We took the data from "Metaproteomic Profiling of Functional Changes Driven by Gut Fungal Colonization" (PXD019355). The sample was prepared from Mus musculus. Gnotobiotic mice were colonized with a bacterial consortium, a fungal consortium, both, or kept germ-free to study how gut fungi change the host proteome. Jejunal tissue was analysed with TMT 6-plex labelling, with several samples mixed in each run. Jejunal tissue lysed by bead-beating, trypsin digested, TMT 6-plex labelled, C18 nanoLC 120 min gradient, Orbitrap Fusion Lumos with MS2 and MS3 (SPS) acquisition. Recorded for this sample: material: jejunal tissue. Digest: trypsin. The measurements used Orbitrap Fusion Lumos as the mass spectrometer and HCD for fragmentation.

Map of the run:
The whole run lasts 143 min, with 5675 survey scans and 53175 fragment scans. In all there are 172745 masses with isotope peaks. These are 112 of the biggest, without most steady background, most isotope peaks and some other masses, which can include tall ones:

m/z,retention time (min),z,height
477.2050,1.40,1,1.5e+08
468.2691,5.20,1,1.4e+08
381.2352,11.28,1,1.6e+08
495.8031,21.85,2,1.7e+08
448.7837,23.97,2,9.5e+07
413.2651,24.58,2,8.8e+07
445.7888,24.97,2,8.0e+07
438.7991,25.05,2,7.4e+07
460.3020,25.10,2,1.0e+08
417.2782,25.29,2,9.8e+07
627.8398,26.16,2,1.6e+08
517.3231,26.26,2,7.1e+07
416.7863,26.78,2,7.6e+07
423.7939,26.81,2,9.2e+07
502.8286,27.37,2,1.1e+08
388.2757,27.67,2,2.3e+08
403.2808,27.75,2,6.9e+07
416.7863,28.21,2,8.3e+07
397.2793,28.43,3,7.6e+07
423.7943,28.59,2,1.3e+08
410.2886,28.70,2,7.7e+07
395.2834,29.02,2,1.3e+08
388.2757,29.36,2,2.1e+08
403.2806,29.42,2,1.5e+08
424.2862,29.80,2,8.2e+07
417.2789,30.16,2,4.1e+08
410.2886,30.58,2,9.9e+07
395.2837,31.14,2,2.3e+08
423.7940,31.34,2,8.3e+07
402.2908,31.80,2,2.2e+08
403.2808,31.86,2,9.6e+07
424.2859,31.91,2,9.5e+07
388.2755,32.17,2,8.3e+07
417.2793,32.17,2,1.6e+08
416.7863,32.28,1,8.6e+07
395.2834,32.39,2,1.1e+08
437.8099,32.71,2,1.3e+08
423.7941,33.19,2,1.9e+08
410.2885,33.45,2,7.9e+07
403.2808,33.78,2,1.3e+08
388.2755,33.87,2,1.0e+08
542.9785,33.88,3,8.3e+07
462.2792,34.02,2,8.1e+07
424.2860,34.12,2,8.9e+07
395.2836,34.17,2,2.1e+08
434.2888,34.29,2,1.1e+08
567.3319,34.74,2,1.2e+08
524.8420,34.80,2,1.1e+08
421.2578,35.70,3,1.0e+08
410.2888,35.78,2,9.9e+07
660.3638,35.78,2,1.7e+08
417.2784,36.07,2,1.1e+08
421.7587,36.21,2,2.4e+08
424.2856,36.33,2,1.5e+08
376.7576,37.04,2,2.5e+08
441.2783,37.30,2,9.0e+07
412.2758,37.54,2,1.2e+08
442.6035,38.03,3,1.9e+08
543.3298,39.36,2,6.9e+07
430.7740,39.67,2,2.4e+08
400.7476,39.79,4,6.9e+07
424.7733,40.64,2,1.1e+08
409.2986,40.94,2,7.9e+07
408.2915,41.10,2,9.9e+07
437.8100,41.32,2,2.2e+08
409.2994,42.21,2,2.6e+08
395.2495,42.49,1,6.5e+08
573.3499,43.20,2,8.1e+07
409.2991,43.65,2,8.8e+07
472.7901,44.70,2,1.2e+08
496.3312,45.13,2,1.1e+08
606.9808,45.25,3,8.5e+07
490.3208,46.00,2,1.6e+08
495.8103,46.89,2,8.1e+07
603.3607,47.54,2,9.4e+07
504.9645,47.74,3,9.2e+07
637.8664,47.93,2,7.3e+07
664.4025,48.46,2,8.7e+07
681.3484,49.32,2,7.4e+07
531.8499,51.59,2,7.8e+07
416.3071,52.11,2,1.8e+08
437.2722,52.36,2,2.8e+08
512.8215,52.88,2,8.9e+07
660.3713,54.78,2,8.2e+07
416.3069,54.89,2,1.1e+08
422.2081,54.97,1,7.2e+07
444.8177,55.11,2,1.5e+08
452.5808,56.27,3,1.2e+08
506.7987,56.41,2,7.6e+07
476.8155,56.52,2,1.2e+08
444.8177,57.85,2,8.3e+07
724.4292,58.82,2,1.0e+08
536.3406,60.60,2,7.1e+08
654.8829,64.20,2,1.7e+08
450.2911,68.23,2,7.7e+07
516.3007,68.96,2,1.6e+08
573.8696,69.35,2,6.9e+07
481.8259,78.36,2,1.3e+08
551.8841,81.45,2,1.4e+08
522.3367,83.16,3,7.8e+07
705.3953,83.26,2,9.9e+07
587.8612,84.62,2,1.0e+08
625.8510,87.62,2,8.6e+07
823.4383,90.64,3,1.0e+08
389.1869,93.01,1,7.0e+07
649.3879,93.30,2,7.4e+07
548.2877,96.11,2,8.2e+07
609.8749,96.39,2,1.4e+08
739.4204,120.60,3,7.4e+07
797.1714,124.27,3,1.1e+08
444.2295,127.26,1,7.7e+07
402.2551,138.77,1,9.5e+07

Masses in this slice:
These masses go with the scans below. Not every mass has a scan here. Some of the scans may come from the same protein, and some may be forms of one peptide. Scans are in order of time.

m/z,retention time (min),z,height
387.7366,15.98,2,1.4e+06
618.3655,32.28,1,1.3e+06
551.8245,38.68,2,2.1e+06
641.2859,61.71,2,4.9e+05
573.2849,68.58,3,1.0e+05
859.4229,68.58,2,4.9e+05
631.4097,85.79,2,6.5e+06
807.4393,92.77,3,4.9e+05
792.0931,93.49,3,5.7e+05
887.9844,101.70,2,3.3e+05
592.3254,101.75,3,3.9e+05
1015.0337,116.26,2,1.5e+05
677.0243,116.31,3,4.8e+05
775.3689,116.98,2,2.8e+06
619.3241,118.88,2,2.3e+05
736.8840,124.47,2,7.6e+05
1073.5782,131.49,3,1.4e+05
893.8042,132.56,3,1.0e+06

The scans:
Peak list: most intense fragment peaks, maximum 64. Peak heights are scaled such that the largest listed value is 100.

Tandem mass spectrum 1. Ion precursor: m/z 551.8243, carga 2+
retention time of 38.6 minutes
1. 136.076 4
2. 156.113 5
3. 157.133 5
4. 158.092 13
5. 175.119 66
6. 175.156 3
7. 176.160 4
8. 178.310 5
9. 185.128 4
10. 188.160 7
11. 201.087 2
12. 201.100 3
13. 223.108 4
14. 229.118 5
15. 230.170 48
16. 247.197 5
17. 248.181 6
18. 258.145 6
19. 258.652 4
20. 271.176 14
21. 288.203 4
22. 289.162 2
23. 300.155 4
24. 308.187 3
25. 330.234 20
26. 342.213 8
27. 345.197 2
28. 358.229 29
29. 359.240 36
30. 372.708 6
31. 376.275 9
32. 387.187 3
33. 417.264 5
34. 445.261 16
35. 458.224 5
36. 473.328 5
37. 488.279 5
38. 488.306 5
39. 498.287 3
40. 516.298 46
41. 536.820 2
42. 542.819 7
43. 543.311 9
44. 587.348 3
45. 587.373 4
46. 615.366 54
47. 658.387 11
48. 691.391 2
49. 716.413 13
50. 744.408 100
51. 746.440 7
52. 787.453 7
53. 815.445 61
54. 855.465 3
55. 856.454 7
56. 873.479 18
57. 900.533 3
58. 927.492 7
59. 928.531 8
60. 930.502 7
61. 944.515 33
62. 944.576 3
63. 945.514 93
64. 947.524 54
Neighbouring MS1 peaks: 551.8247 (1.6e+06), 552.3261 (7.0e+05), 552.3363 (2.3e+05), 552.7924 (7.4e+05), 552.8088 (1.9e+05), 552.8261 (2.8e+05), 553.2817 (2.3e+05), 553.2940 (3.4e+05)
Ions assigned: 157.133 int AL-CO, 158.092 y1-NH3, 175.119 y1, 185.128 int AL, 201.087 int EA, 229.118 int VE, 230.170 cleaved tag, 258.145 int SAV, 271.176 y2-NH3, 288.203 y2, 300.155 int AVE, 330.234 a1, 342.213 y3-NH3, 358.229 b1, 359.240 y3, 387.187 int SAVE, 417.264 a2, 445.261 b2, 488.279 y4, 488.306 a3, 498.287 b3-H2O, 516.298 b3, 542.819 prec-H2O^2, 543.311 prec-NH3^2, 587.348 y5, 587.373 a4, 615.366 b4, 658.387 y6, 716.413 a5, 744.408 b5, 787.453 a6, 815.445 b6, 900.533 a7, 928.531 b7
Proposed peptide: (tmt)-QSAVEALR
Est. probability: 0.99

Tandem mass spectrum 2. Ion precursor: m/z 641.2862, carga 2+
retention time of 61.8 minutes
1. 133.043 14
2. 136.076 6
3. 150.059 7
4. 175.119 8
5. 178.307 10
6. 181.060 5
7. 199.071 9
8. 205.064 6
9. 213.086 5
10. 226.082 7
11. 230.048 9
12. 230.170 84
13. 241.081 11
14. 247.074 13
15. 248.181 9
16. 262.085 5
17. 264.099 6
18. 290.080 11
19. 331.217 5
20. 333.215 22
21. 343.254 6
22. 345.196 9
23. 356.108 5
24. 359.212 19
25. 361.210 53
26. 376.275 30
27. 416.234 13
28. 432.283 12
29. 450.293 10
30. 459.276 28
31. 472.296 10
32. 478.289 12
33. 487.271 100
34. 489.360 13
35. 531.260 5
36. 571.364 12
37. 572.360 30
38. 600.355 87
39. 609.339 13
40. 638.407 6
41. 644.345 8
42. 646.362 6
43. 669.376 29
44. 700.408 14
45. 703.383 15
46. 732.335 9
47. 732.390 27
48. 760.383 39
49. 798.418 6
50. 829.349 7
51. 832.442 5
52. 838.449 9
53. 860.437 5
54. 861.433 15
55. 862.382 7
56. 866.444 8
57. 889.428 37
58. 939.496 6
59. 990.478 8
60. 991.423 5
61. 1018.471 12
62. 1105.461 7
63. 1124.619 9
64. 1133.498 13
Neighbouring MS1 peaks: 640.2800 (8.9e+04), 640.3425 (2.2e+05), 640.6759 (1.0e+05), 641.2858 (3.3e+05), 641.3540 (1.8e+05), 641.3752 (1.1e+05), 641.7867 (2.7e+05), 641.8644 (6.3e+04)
Ions assigned: 133.043 immonium C(cam), 150.059 y1, 230.170 cleaved tag, 247.074 y2-NH3, 264.099 y2, 331.217 a1, 359.212 b1, 416.234 b2, 459.276 a3, 487.271 b3, 572.360 a4, 600.355 b4, 732.390 a5, 760.383 b5, 861.433 a6, 889.428 b6, 990.478 a7, 1018.471 b7
Proposed peptide: (tmt)-EGALC(cam)EENM
Est. probability: 0.99

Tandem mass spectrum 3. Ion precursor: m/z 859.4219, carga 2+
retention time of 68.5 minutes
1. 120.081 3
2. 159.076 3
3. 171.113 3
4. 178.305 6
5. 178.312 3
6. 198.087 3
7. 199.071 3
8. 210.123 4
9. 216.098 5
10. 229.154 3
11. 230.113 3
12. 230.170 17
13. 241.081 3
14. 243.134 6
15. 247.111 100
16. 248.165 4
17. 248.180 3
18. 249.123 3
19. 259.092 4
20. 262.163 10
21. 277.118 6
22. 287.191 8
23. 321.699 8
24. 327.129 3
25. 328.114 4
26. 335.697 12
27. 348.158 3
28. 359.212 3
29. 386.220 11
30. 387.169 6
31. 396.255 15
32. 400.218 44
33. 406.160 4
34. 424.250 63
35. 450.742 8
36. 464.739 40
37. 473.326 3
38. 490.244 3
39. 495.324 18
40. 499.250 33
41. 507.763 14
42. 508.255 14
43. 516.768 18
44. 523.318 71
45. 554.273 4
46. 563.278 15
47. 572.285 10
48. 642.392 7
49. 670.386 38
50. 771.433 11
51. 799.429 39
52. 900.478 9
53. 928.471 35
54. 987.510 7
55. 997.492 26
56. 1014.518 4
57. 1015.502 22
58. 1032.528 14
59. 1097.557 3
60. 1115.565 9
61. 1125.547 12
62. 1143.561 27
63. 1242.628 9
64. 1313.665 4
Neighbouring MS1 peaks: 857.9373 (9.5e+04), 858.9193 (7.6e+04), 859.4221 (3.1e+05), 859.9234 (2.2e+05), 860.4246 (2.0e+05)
Ions assigned: 120.081 immonium F, 159.076 int GT, 171.113 int VA, 198.087 int SQ-H2O, 216.098 int SQ, 230.113 int AGT, 230.170 cleaved tag, 241.081 int EE-H2O, 247.111 y2, 249.123 int FE-CO, 259.092 int EE, 277.118 int FE, 287.191 b1, 348.158 y3, 387.169 y4-H2O, 396.255 a2, 406.160 int FEE, 424.250 b2, 495.324 a3, 499.250 b7-H2O^2, 508.255 b7^2, 523.318 b3, 563.278 b8-H2O^2, 572.285 b8^2, 642.392 a4, 670.386 b4, 771.433 a5, 799.429 b5, 900.478 a6, 928.471 b6, 987.510 a7, 997.492 b7-H2O, 1015.502 b7, 1115.565 a8, 1125.547 b8-H2O, 1143.561 b8, 1242.628 b9, 1313.665 b10
Proposed peptide: (tmt)-GHVFEESQVAGTPM
Est. probability: 0.99

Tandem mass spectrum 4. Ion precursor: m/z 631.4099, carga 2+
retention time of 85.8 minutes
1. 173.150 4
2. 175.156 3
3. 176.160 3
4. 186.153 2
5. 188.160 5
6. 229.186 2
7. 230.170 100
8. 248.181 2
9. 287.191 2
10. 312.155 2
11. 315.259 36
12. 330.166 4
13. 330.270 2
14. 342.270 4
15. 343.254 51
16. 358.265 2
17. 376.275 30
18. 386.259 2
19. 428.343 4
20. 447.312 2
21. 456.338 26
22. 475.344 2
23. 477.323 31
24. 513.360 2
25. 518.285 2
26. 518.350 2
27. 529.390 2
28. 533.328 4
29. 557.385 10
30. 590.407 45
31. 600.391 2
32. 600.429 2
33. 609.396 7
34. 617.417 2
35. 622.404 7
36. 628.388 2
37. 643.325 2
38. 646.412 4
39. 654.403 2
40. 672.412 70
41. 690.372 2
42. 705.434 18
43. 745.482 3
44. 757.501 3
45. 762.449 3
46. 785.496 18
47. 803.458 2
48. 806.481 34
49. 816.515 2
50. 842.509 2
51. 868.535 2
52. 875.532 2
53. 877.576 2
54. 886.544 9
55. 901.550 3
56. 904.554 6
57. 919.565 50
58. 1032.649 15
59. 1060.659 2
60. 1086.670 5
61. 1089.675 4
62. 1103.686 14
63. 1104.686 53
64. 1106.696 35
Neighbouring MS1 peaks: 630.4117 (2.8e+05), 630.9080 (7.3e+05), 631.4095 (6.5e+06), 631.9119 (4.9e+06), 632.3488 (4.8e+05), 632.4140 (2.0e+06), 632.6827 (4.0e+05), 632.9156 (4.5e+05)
Ions assigned: 230.170 cleaved tag, 312.155 int LTD-H2O, 315.259 a1, 330.166 int LTD, 343.254 b1, 358.265 y1-H2O, 376.275 y1, 428.343 a2, 456.338 b2, 477.323 y2, 529.390 a3, 557.385 b3, 590.407 y3, 622.404 prec-H2O^2, 654.403 b4-H2O, 672.412 b4, 705.434 y4, 757.501 a5, 785.496 b5, 806.481 y5, 868.535 b6-H2O, 886.544 b6, 901.550 y6-H2O, 919.565 y6
Proposed peptide: (tmt)-ILTDITK(tmt)
Est. probability: 0.99

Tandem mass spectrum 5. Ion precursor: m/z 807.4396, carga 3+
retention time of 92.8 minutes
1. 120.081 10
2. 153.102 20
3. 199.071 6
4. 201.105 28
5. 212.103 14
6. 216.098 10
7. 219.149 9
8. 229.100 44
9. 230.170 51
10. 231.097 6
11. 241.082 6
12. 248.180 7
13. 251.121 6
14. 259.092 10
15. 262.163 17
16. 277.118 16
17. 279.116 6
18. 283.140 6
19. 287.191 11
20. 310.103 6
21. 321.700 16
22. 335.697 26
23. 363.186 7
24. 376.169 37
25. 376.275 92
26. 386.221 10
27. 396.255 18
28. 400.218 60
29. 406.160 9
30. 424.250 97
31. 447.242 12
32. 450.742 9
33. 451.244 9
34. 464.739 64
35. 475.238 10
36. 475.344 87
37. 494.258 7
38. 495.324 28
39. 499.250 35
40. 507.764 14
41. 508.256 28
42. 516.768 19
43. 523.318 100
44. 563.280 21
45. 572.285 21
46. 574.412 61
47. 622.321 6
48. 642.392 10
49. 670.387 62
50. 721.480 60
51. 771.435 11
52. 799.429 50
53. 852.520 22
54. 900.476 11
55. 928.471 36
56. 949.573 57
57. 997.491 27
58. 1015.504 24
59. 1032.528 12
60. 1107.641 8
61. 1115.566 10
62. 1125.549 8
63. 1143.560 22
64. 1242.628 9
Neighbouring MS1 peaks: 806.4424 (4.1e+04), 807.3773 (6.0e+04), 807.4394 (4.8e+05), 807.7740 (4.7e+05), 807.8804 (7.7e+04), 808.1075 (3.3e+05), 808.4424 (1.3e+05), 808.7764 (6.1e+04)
Against scan 3, this peptide measures about 702.47 Da heavier. Recurring here: that scan's b4, b5, b6, b7, b7^2, b8, b8^2 and b9. Shifted by that mass: scan 3's y2 to 949.573 (y6 here).
Ions assigned: 120.081 immonium F, 201.105 int PM-CO, 216.098 int SQ, 229.100 int PM, 230.170 cleaved tag, 231.097 int EE-CO, 241.082 int EE-H2O, 251.121 int MF-CO, 259.092 int EE, 262.163 b3^2, 277.118 int FE, 279.116 int MF, 287.191 b1, 335.697 b4^2, 376.169 int PMF, 376.275 y1, 396.255 a2, 400.218 b5^2, 406.160 int FEE, 424.250 b2, 464.739 b6^2, 475.238 int PMFV, 475.344 y2, 495.324 a3, 499.250 b7-H2O^2, 508.256 b7^2, 523.318 b3, 563.280 b8-H2O^2, 572.285 b8^2, 574.412 y3, 642.392 a4, 670.387 b4, 721.480 y4, 771.435 a5, 799.429 b5, 852.520 y5, 900.476 a6, 928.471 b6, 949.573 y6, 997.491 b7-H2O, 1015.504 b7, 1107.641 y8, 1115.566 a8, 1125.549 b8-H2O, 1143.560 b8, 1242.628 b9
Proposed peptide: (tmt)-GHVFEESQVAGTPMFVVK(tmt)
Est. probability: 0.99

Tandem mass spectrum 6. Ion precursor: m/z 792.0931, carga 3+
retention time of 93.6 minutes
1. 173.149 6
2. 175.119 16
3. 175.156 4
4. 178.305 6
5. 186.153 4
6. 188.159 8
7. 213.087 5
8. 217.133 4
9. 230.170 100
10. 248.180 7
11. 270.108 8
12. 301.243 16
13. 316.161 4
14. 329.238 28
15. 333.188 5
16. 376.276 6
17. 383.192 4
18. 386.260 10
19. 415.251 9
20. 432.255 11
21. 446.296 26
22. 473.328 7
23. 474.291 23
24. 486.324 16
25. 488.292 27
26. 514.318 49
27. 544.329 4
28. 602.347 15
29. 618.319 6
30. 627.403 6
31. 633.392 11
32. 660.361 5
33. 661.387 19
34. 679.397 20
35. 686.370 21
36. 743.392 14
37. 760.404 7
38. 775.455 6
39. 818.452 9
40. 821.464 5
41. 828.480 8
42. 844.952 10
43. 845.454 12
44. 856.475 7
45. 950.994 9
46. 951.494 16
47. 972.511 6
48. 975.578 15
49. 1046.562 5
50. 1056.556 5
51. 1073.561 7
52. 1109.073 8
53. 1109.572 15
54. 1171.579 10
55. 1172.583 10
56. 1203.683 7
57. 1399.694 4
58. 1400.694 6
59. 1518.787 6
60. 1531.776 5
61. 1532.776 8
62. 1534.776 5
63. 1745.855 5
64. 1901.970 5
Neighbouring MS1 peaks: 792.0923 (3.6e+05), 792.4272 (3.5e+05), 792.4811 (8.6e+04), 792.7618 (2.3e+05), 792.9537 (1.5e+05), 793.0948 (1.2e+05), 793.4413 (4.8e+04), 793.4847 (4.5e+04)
Ions assigned: 175.119 y1, 230.170 cleaved tag, 270.108 int PDG, 316.161 y3-NH3, 333.188 y3, 383.192 int PDGL, 432.255 y4, 446.296 a2, 474.291 b2, 488.292 y7^2, 544.329 int K(tmt)GE, 602.347 y9^2, 618.319 y6, 686.370 b4, 743.392 b5, 828.480 a6, 844.952 y14^2, 845.454 y14^2 isotope, 856.475 b6, 950.994 y16^2, 951.494 y16^2 isotope, 975.578 y7, 1056.556 b8, 1171.579 b9, 1172.583 b9 isotope, 1203.683 y9, 1399.694 b11, 1400.694 b11 isotope, 1518.787 y12
Proposed peptide: (tmt)-PFPDGLAEDIDK(tmt)GEVSAR
Est. probability: 0.99

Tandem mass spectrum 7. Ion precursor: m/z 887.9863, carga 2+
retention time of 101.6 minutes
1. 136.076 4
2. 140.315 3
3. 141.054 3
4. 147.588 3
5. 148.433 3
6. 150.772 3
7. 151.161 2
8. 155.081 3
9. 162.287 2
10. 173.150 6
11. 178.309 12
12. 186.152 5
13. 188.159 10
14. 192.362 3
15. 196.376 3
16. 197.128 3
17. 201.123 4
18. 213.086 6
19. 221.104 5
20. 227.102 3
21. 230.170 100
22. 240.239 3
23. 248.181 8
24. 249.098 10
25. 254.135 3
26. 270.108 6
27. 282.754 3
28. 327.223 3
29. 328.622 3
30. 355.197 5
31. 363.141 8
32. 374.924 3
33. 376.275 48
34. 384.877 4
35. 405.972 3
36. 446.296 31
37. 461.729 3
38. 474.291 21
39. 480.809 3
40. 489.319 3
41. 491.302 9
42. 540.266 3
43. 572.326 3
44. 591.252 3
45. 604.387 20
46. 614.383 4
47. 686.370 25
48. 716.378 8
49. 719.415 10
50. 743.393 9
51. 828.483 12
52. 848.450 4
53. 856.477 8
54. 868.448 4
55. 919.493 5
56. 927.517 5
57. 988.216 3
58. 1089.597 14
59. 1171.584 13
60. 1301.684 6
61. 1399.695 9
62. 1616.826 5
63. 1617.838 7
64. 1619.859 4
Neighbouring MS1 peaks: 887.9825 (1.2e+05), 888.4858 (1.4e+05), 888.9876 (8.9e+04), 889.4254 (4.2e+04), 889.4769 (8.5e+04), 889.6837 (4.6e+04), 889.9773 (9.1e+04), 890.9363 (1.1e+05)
Against scan 6, the neutral mass is about 599.30 Da lighter. The peaks in common include scan 6's b2, b4, b5, b6, b9 and b11. Shifted by that mass: scan 6's y7 to 376.275 (y1 here), y9 to 604.387 (y3 here), y12 to 919.493 (y6 here).
Ions assigned: 213.086 int PD, 230.170 cleaved tag, 270.108 int PDG, 327.223 b1, 376.275 y1, 446.296 a2, 474.291 b2, 491.302 y2, 604.387 y3, 686.370 b4, 719.415 y4, 743.393 b5, 828.483 a6, 848.450 y5, 856.477 b6, 919.493 y6, 927.517 b7, 1089.597 y8, 1171.584 b9, 1301.684 y10, 1399.695 b11
Proposed peptide: (tmt)-PFPDGLAEDIDK(tmt)
Est. probability: 0.99

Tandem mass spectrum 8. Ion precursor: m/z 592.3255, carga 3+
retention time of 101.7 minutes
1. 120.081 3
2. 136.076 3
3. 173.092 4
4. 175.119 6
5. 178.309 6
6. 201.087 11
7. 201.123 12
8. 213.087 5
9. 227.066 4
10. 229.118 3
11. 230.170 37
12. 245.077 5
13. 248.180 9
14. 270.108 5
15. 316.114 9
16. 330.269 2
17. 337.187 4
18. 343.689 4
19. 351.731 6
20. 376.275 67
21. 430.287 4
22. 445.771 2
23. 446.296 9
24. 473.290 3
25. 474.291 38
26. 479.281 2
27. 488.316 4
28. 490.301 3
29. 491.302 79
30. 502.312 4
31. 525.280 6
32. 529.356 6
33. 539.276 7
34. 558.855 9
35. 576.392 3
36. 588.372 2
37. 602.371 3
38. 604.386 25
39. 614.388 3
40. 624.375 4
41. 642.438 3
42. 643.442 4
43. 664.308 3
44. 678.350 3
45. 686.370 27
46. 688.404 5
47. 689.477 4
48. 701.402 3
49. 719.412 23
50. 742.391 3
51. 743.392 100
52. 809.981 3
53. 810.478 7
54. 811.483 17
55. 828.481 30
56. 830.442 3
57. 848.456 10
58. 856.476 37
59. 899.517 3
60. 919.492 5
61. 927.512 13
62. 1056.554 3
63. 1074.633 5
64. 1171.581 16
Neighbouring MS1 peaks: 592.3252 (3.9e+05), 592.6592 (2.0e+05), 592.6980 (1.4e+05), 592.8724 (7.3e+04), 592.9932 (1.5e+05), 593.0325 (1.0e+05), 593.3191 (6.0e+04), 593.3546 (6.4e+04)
The same neutral mass as scan 7, in a different charge state and at about the same time. The peaks in common include scan 7's b7, b9, y1, y2, y3, y4, y5 and y6.
Ions assigned: 120.081 immonium F, 173.092 int AE-CO, 201.087 int AE, 201.123 int DI-CO, 213.087 int PD, 227.066 int ED-H2O, 229.118 int DI, 230.170 cleaved tag, 245.077 int ED, 270.108 int PDG, 316.114 int AED, 376.275 y1, 446.296 a2, 473.290 y2-H2O, 474.291 b2, 491.302 y2, 604.386 y3, 686.370 b4, 701.402 y4-H2O, 719.412 y4, 743.392 b5, 828.481 a6, 830.442 y5-H2O, 848.456 y5, 856.476 b6, 899.517 a7, 919.492 y6, 927.512 b7, 1056.554 b8, 1171.581 b9
Proposed peptide: (tmt)-PFPDGLAEDIDK(tmt)
Est. probability: 0.99

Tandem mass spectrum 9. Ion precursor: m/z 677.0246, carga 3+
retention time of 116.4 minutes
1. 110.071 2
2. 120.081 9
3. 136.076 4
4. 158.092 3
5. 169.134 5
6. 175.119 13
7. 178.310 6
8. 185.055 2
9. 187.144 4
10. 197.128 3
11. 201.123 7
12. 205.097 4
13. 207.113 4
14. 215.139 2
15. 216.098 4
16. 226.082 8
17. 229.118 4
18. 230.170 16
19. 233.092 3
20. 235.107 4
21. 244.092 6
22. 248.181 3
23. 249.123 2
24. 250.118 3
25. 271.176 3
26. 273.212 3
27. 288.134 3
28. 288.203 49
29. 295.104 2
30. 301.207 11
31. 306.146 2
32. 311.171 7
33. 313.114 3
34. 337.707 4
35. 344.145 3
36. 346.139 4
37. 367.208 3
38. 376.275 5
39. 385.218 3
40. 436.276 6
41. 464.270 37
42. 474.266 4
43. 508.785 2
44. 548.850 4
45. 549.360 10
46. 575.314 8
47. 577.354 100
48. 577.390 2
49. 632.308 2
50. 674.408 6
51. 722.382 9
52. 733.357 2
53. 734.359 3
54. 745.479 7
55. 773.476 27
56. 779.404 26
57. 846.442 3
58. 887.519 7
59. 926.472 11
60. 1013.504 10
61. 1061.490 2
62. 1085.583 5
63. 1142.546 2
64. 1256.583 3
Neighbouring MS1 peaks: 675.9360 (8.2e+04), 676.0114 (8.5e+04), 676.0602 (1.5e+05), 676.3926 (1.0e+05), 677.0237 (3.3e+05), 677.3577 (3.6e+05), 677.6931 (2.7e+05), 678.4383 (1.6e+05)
Ions assigned: 120.081 immonium F, 136.076 immonium Y, 158.092 y1-NH3, 169.134 int PV-CO, 175.119 y1, 197.128 int PV, 201.123 int DL-CO, 205.097 int FG, 207.113 int SF-CO, 216.098 int NE-CO, 226.082 int NE-H2O, 229.118 int DL, 230.170 cleaved tag, 235.107 int SF, 244.092 int NE, 249.123 int FT, 271.176 y2-NH3, 273.212 a1, 288.134 int GFT-H2O, 288.203 y2, 301.207 b1, 306.146 int GFT, 311.171 int PVN, 385.218 y3-H2O, 436.276 a2, 464.270 b2, 474.266 y4, 549.360 a3, 575.314 y5, 577.354 b3, 674.408 b4, 722.382 y6, 745.479 a5, 773.476 b5, 779.404 y7, 887.519 b6, 926.472 y8, 1013.504 y9, 1085.583 b8-H2O, 1142.546 y10, 1256.583 y11
Proposed peptide: (tmt)-AYLPVNESFGFTADLR
Est. probability: 0.99

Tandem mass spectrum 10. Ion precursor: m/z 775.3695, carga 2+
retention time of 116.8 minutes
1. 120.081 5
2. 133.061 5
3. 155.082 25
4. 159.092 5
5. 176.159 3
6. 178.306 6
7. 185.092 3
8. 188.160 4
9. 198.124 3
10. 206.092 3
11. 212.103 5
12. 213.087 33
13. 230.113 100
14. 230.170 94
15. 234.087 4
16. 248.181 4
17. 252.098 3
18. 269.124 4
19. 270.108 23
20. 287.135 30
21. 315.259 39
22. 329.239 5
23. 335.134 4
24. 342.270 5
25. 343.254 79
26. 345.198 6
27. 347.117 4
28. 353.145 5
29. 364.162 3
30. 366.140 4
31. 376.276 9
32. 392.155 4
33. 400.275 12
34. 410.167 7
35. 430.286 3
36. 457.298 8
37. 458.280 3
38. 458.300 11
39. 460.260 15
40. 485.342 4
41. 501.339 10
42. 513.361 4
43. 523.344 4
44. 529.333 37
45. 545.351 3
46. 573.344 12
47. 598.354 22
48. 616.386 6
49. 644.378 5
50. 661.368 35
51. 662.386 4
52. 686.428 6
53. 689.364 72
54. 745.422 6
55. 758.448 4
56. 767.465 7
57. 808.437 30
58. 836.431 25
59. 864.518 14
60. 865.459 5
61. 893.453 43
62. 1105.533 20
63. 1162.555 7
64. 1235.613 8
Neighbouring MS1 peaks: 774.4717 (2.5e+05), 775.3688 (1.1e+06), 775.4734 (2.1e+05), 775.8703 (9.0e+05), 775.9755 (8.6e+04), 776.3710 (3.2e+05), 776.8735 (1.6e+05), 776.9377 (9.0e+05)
Ions assigned: 120.081 immonium F, 133.061 y1, 155.082 int GP, 159.092 immonium W, 212.103 y2-H2O, 213.087 y2-NH3, 230.113 y2, 230.170 cleaved tag, 269.124 y3-H2O, 270.108 y3-NH3, 287.135 y3, 315.259 a1, 343.254 b1, 347.117 int WC(cam), 501.339 a2, 529.333 b2, 661.368 a3, 689.364 b3, 808.437 a4, 836.431 b4, 865.459 a5, 893.453 b5, 1105.533 b7, 1162.555 b8
Proposed peptide: (tmt)-IWC(cam)FGPDGTGPN
Est. probability: 0.99

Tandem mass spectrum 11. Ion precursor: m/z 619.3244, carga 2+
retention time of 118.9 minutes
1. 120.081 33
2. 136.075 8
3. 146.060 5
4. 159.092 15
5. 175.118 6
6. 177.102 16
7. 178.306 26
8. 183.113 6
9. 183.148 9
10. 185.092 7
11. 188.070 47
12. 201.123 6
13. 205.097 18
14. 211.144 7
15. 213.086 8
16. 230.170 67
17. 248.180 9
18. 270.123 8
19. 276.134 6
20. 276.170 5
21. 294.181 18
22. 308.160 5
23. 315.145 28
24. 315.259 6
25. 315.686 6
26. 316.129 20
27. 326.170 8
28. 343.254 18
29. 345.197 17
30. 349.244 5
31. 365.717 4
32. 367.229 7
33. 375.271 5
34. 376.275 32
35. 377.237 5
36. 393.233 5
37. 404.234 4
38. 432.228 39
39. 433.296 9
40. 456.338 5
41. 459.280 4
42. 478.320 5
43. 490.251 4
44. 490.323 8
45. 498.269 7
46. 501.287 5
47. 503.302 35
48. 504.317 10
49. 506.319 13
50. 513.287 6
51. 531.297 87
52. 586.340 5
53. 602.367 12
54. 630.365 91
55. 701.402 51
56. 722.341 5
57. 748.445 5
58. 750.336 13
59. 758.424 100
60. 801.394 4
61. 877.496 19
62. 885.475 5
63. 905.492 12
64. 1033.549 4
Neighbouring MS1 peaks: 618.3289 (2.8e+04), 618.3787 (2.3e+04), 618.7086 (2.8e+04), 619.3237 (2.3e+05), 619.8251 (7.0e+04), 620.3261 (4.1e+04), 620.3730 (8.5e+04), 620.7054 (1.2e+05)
Ions assigned: 120.081 immonium F, 159.092 immonium W, 205.097 y1, 230.170 cleaved tag, 276.134 int FQ, 315.145 y2-H2O, 316.129 y2-NH3, 345.197 b1, 404.234 a2, 432.228 b2, 503.302 a3, 513.287 b3-H2O, 531.297 b3, 602.367 a4, 630.365 b4, 701.402 b5, 758.424 b6, 877.496 a7, 905.492 b7, 1033.549 b8
Proposed peptide: (tmt)-DSVVAGFQW
Est. probability: 0.99

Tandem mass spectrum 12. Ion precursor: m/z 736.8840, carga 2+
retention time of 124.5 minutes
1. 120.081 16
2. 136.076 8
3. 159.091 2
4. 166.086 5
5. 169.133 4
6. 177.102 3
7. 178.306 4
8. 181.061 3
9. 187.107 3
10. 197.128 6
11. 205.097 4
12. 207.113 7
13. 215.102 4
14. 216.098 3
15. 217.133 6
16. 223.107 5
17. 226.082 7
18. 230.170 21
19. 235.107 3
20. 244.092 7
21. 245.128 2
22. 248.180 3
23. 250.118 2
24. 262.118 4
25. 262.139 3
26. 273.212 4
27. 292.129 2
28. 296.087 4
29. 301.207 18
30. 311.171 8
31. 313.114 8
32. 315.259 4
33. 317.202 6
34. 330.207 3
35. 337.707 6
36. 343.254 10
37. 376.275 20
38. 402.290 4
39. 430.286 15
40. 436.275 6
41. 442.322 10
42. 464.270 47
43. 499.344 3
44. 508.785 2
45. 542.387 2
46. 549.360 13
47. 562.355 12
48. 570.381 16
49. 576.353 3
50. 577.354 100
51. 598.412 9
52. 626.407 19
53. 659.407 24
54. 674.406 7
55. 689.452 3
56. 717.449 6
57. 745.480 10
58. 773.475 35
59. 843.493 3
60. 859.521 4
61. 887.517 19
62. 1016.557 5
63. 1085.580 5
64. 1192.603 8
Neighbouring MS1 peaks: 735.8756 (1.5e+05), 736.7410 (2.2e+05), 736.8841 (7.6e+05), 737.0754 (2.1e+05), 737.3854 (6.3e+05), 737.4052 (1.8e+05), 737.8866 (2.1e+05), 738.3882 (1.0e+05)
Compared with scan 9, the neutral mass is about 556.30 Da lighter. Recurring here: scan 9's b1, b2, b3, b4, b5 and b6. Shifted by that mass: scan 9's y6 to 166.086 (y1 here), y7 to 223.107 (y2 here).
Ions assigned: 120.081 immonium F, 136.076 immonium Y, 166.086 y1, 169.133 int PV-CO, 197.128 int PV, 205.097 y2-H2O, 207.113 int SF-CO, 216.098 int NE-CO, 223.107 y2, 226.082 int NE-H2O, 230.170 cleaved tag, 235.107 int SF, 244.092 int NE, 273.212 a1, 292.129 int SFG, 301.207 b1, 311.171 int PVN, 436.275 a2, 464.270 b2, 549.360 a3, 577.354 b3, 674.406 b4, 745.480 a5, 773.475 b5, 859.521 a6, 887.517 b6, 1016.557 b7, 1085.580 b8-H2O
Proposed peptide: (tmt)-AYLPVNESFGF
Est. probability: 0.99

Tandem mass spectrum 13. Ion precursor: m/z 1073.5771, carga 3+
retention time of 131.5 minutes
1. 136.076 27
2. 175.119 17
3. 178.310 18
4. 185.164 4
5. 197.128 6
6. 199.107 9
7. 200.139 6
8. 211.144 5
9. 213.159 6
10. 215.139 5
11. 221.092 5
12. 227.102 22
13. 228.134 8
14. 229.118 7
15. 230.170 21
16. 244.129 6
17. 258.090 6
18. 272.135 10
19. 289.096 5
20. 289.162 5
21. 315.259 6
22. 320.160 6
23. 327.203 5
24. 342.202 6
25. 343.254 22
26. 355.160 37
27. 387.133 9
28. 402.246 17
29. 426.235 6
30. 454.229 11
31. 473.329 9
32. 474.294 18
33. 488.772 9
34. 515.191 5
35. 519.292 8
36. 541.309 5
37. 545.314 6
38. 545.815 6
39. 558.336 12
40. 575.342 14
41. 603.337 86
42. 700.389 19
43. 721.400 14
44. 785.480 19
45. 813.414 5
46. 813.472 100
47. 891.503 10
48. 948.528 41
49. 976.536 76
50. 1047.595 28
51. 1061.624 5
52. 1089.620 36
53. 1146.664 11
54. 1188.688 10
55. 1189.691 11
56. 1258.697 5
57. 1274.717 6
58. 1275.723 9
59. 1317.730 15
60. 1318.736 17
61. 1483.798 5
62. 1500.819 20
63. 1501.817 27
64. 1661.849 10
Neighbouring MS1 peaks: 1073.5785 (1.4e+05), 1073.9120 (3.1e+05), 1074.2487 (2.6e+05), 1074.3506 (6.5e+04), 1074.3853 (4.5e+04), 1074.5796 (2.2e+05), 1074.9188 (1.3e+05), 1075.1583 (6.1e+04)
Ions assigned: 136.076 immonium Y, 175.119 y1, 185.164 int LV-CO, 199.107 int EP-CO, 200.139 int QV-CO, 211.144 int PI, 213.159 int LV, 221.092 int YG, 227.102 int EP, 228.134 int QV, 229.118 int VE, 230.170 cleaved tag, 258.090 int C(cam)P, 272.135 y2-NH3, 289.096 int QC(cam), 289.162 y2, 315.259 a1, 320.160 int YGV, 327.203 int QVV, 342.202 int LVE, 343.254 b1, 355.160 int PEQ, 387.133 int C(cam)PE, 402.246 y3, 454.229 int PEQV, 474.294 b2, 515.191 int QC(cam)PE, 541.309 y5-NH3, 558.336 y5, 575.342 a3, 603.337 b3, 700.389 b4, 721.400 y6, 785.480 a5, 813.472 b5, 891.503 y8, 948.528 y9, 976.536 b6, 1047.595 y10, 1061.624 a7, 1089.620 b7, 1146.664 y11, 1188.688 b8, 1189.691 b8 isotope, 1274.717 y12, 1317.730 b9, 1318.736 b9 isotope, 1483.798 y14-NH3, 1500.819 y14, 1501.817 y14 isotope
Proposed peptide: (tmt)-LMEPIYLVEIQC(cam)PEQVVGGIYGVLNR
Est. probability: 0.99

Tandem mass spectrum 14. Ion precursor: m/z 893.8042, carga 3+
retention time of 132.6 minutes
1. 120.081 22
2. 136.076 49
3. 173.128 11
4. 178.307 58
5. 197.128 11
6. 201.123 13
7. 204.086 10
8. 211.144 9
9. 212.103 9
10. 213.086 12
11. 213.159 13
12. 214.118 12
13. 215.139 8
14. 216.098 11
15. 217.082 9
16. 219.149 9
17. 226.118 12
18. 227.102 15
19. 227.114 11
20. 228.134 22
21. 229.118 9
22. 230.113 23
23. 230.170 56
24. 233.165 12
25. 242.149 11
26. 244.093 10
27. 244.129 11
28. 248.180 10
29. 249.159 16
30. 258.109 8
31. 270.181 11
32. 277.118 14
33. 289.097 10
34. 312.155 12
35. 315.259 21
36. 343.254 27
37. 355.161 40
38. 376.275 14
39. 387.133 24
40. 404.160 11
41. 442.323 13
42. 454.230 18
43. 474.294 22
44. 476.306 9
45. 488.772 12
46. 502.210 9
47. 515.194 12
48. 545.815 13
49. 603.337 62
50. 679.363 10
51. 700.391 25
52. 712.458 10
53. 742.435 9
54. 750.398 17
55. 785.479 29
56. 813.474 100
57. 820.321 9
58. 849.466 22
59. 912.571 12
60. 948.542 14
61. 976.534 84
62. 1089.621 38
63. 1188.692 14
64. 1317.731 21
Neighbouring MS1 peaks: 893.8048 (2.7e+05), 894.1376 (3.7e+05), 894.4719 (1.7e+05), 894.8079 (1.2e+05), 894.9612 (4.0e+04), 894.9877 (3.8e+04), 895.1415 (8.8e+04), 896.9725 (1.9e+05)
Relative to scan 13, the neutral mass is about 539.32 Da lighter. The peaks in common include that scan's b2, b3, b4, b5, b6, b7, b8 and b9.
Ions assigned: 136.076 immonium Y, 214.118 int VGG, 228.134 int GGI, 230.170 cleaved tag, 315.259 a1, 343.254 b1, 355.161 int PEQ, 387.133 int C(cam)PE, 454.230 int PEQV, 474.294 b2, 515.194 int QC(cam)PE, 603.337 b3, 700.391 b4, 785.479 a5, 813.474 b5, 948.542 a6, 976.534 b6, 1089.621 b7, 1188.692 b8, 1317.731 b9
Proposed peptide: (tmt)-LMEPIYLVEIQC(cam)PEQVVGGIY
Est. probability: 0.90

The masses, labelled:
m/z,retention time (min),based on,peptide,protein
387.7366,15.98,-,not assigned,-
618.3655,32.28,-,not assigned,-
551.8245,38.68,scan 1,(tmt)-QSAVEALR,a variant or close relative of Khk
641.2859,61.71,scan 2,(tmt)-EGALC(cam)EENM,Eef2
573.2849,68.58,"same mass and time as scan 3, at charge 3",(tmt)-GHVFEESQVAGTPM,Eef2
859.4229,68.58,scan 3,(tmt)-GHVFEESQVAGTPM,Eef2
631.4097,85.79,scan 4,(tmt)-ILTDITK(tmt),Eef2
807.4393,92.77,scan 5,(tmt)-GHVFEESQVAGTPMFVVK(tmt),Eef2
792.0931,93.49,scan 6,(tmt)-PFPDGLAEDIDK(tmt)GEVSAR,Eef2
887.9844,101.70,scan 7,(tmt)-PFPDGLAEDIDK(tmt),Eef2
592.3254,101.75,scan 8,(tmt)-PFPDGLAEDIDK(tmt),Eef2
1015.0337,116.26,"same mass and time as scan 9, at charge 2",(tmt)-AYLPVNESFGFTADLR,Eef2
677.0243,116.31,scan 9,(tmt)-AYLPVNESFGFTADLR,Eef2
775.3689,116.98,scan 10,(tmt)-IWC(cam)FGPDGTGPN,Eef2
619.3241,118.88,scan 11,(tmt)-DSVVAGFQW,Eef2
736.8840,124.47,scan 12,(tmt)-AYLPVNESFGF,Eef2
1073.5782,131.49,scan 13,(tmt)-LMEPIYLVEIQC(cam)PEQVVGGIYGVLNR,Eef2
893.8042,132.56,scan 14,(tmt)-LMEPIYLVEIQC(cam)PEQVVGGIY,Eef2

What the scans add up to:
- Scans 2, 3, 4, 5, 6, 7, 8, 9, 10, 11, 12, 13 and 14: 12 peptides of Elongation factor 2 (Eef2, P58252). These scans cover residues 608-625, 649-667, 677-685, 689-697, 740-765 and 768-801 of its 858 residues.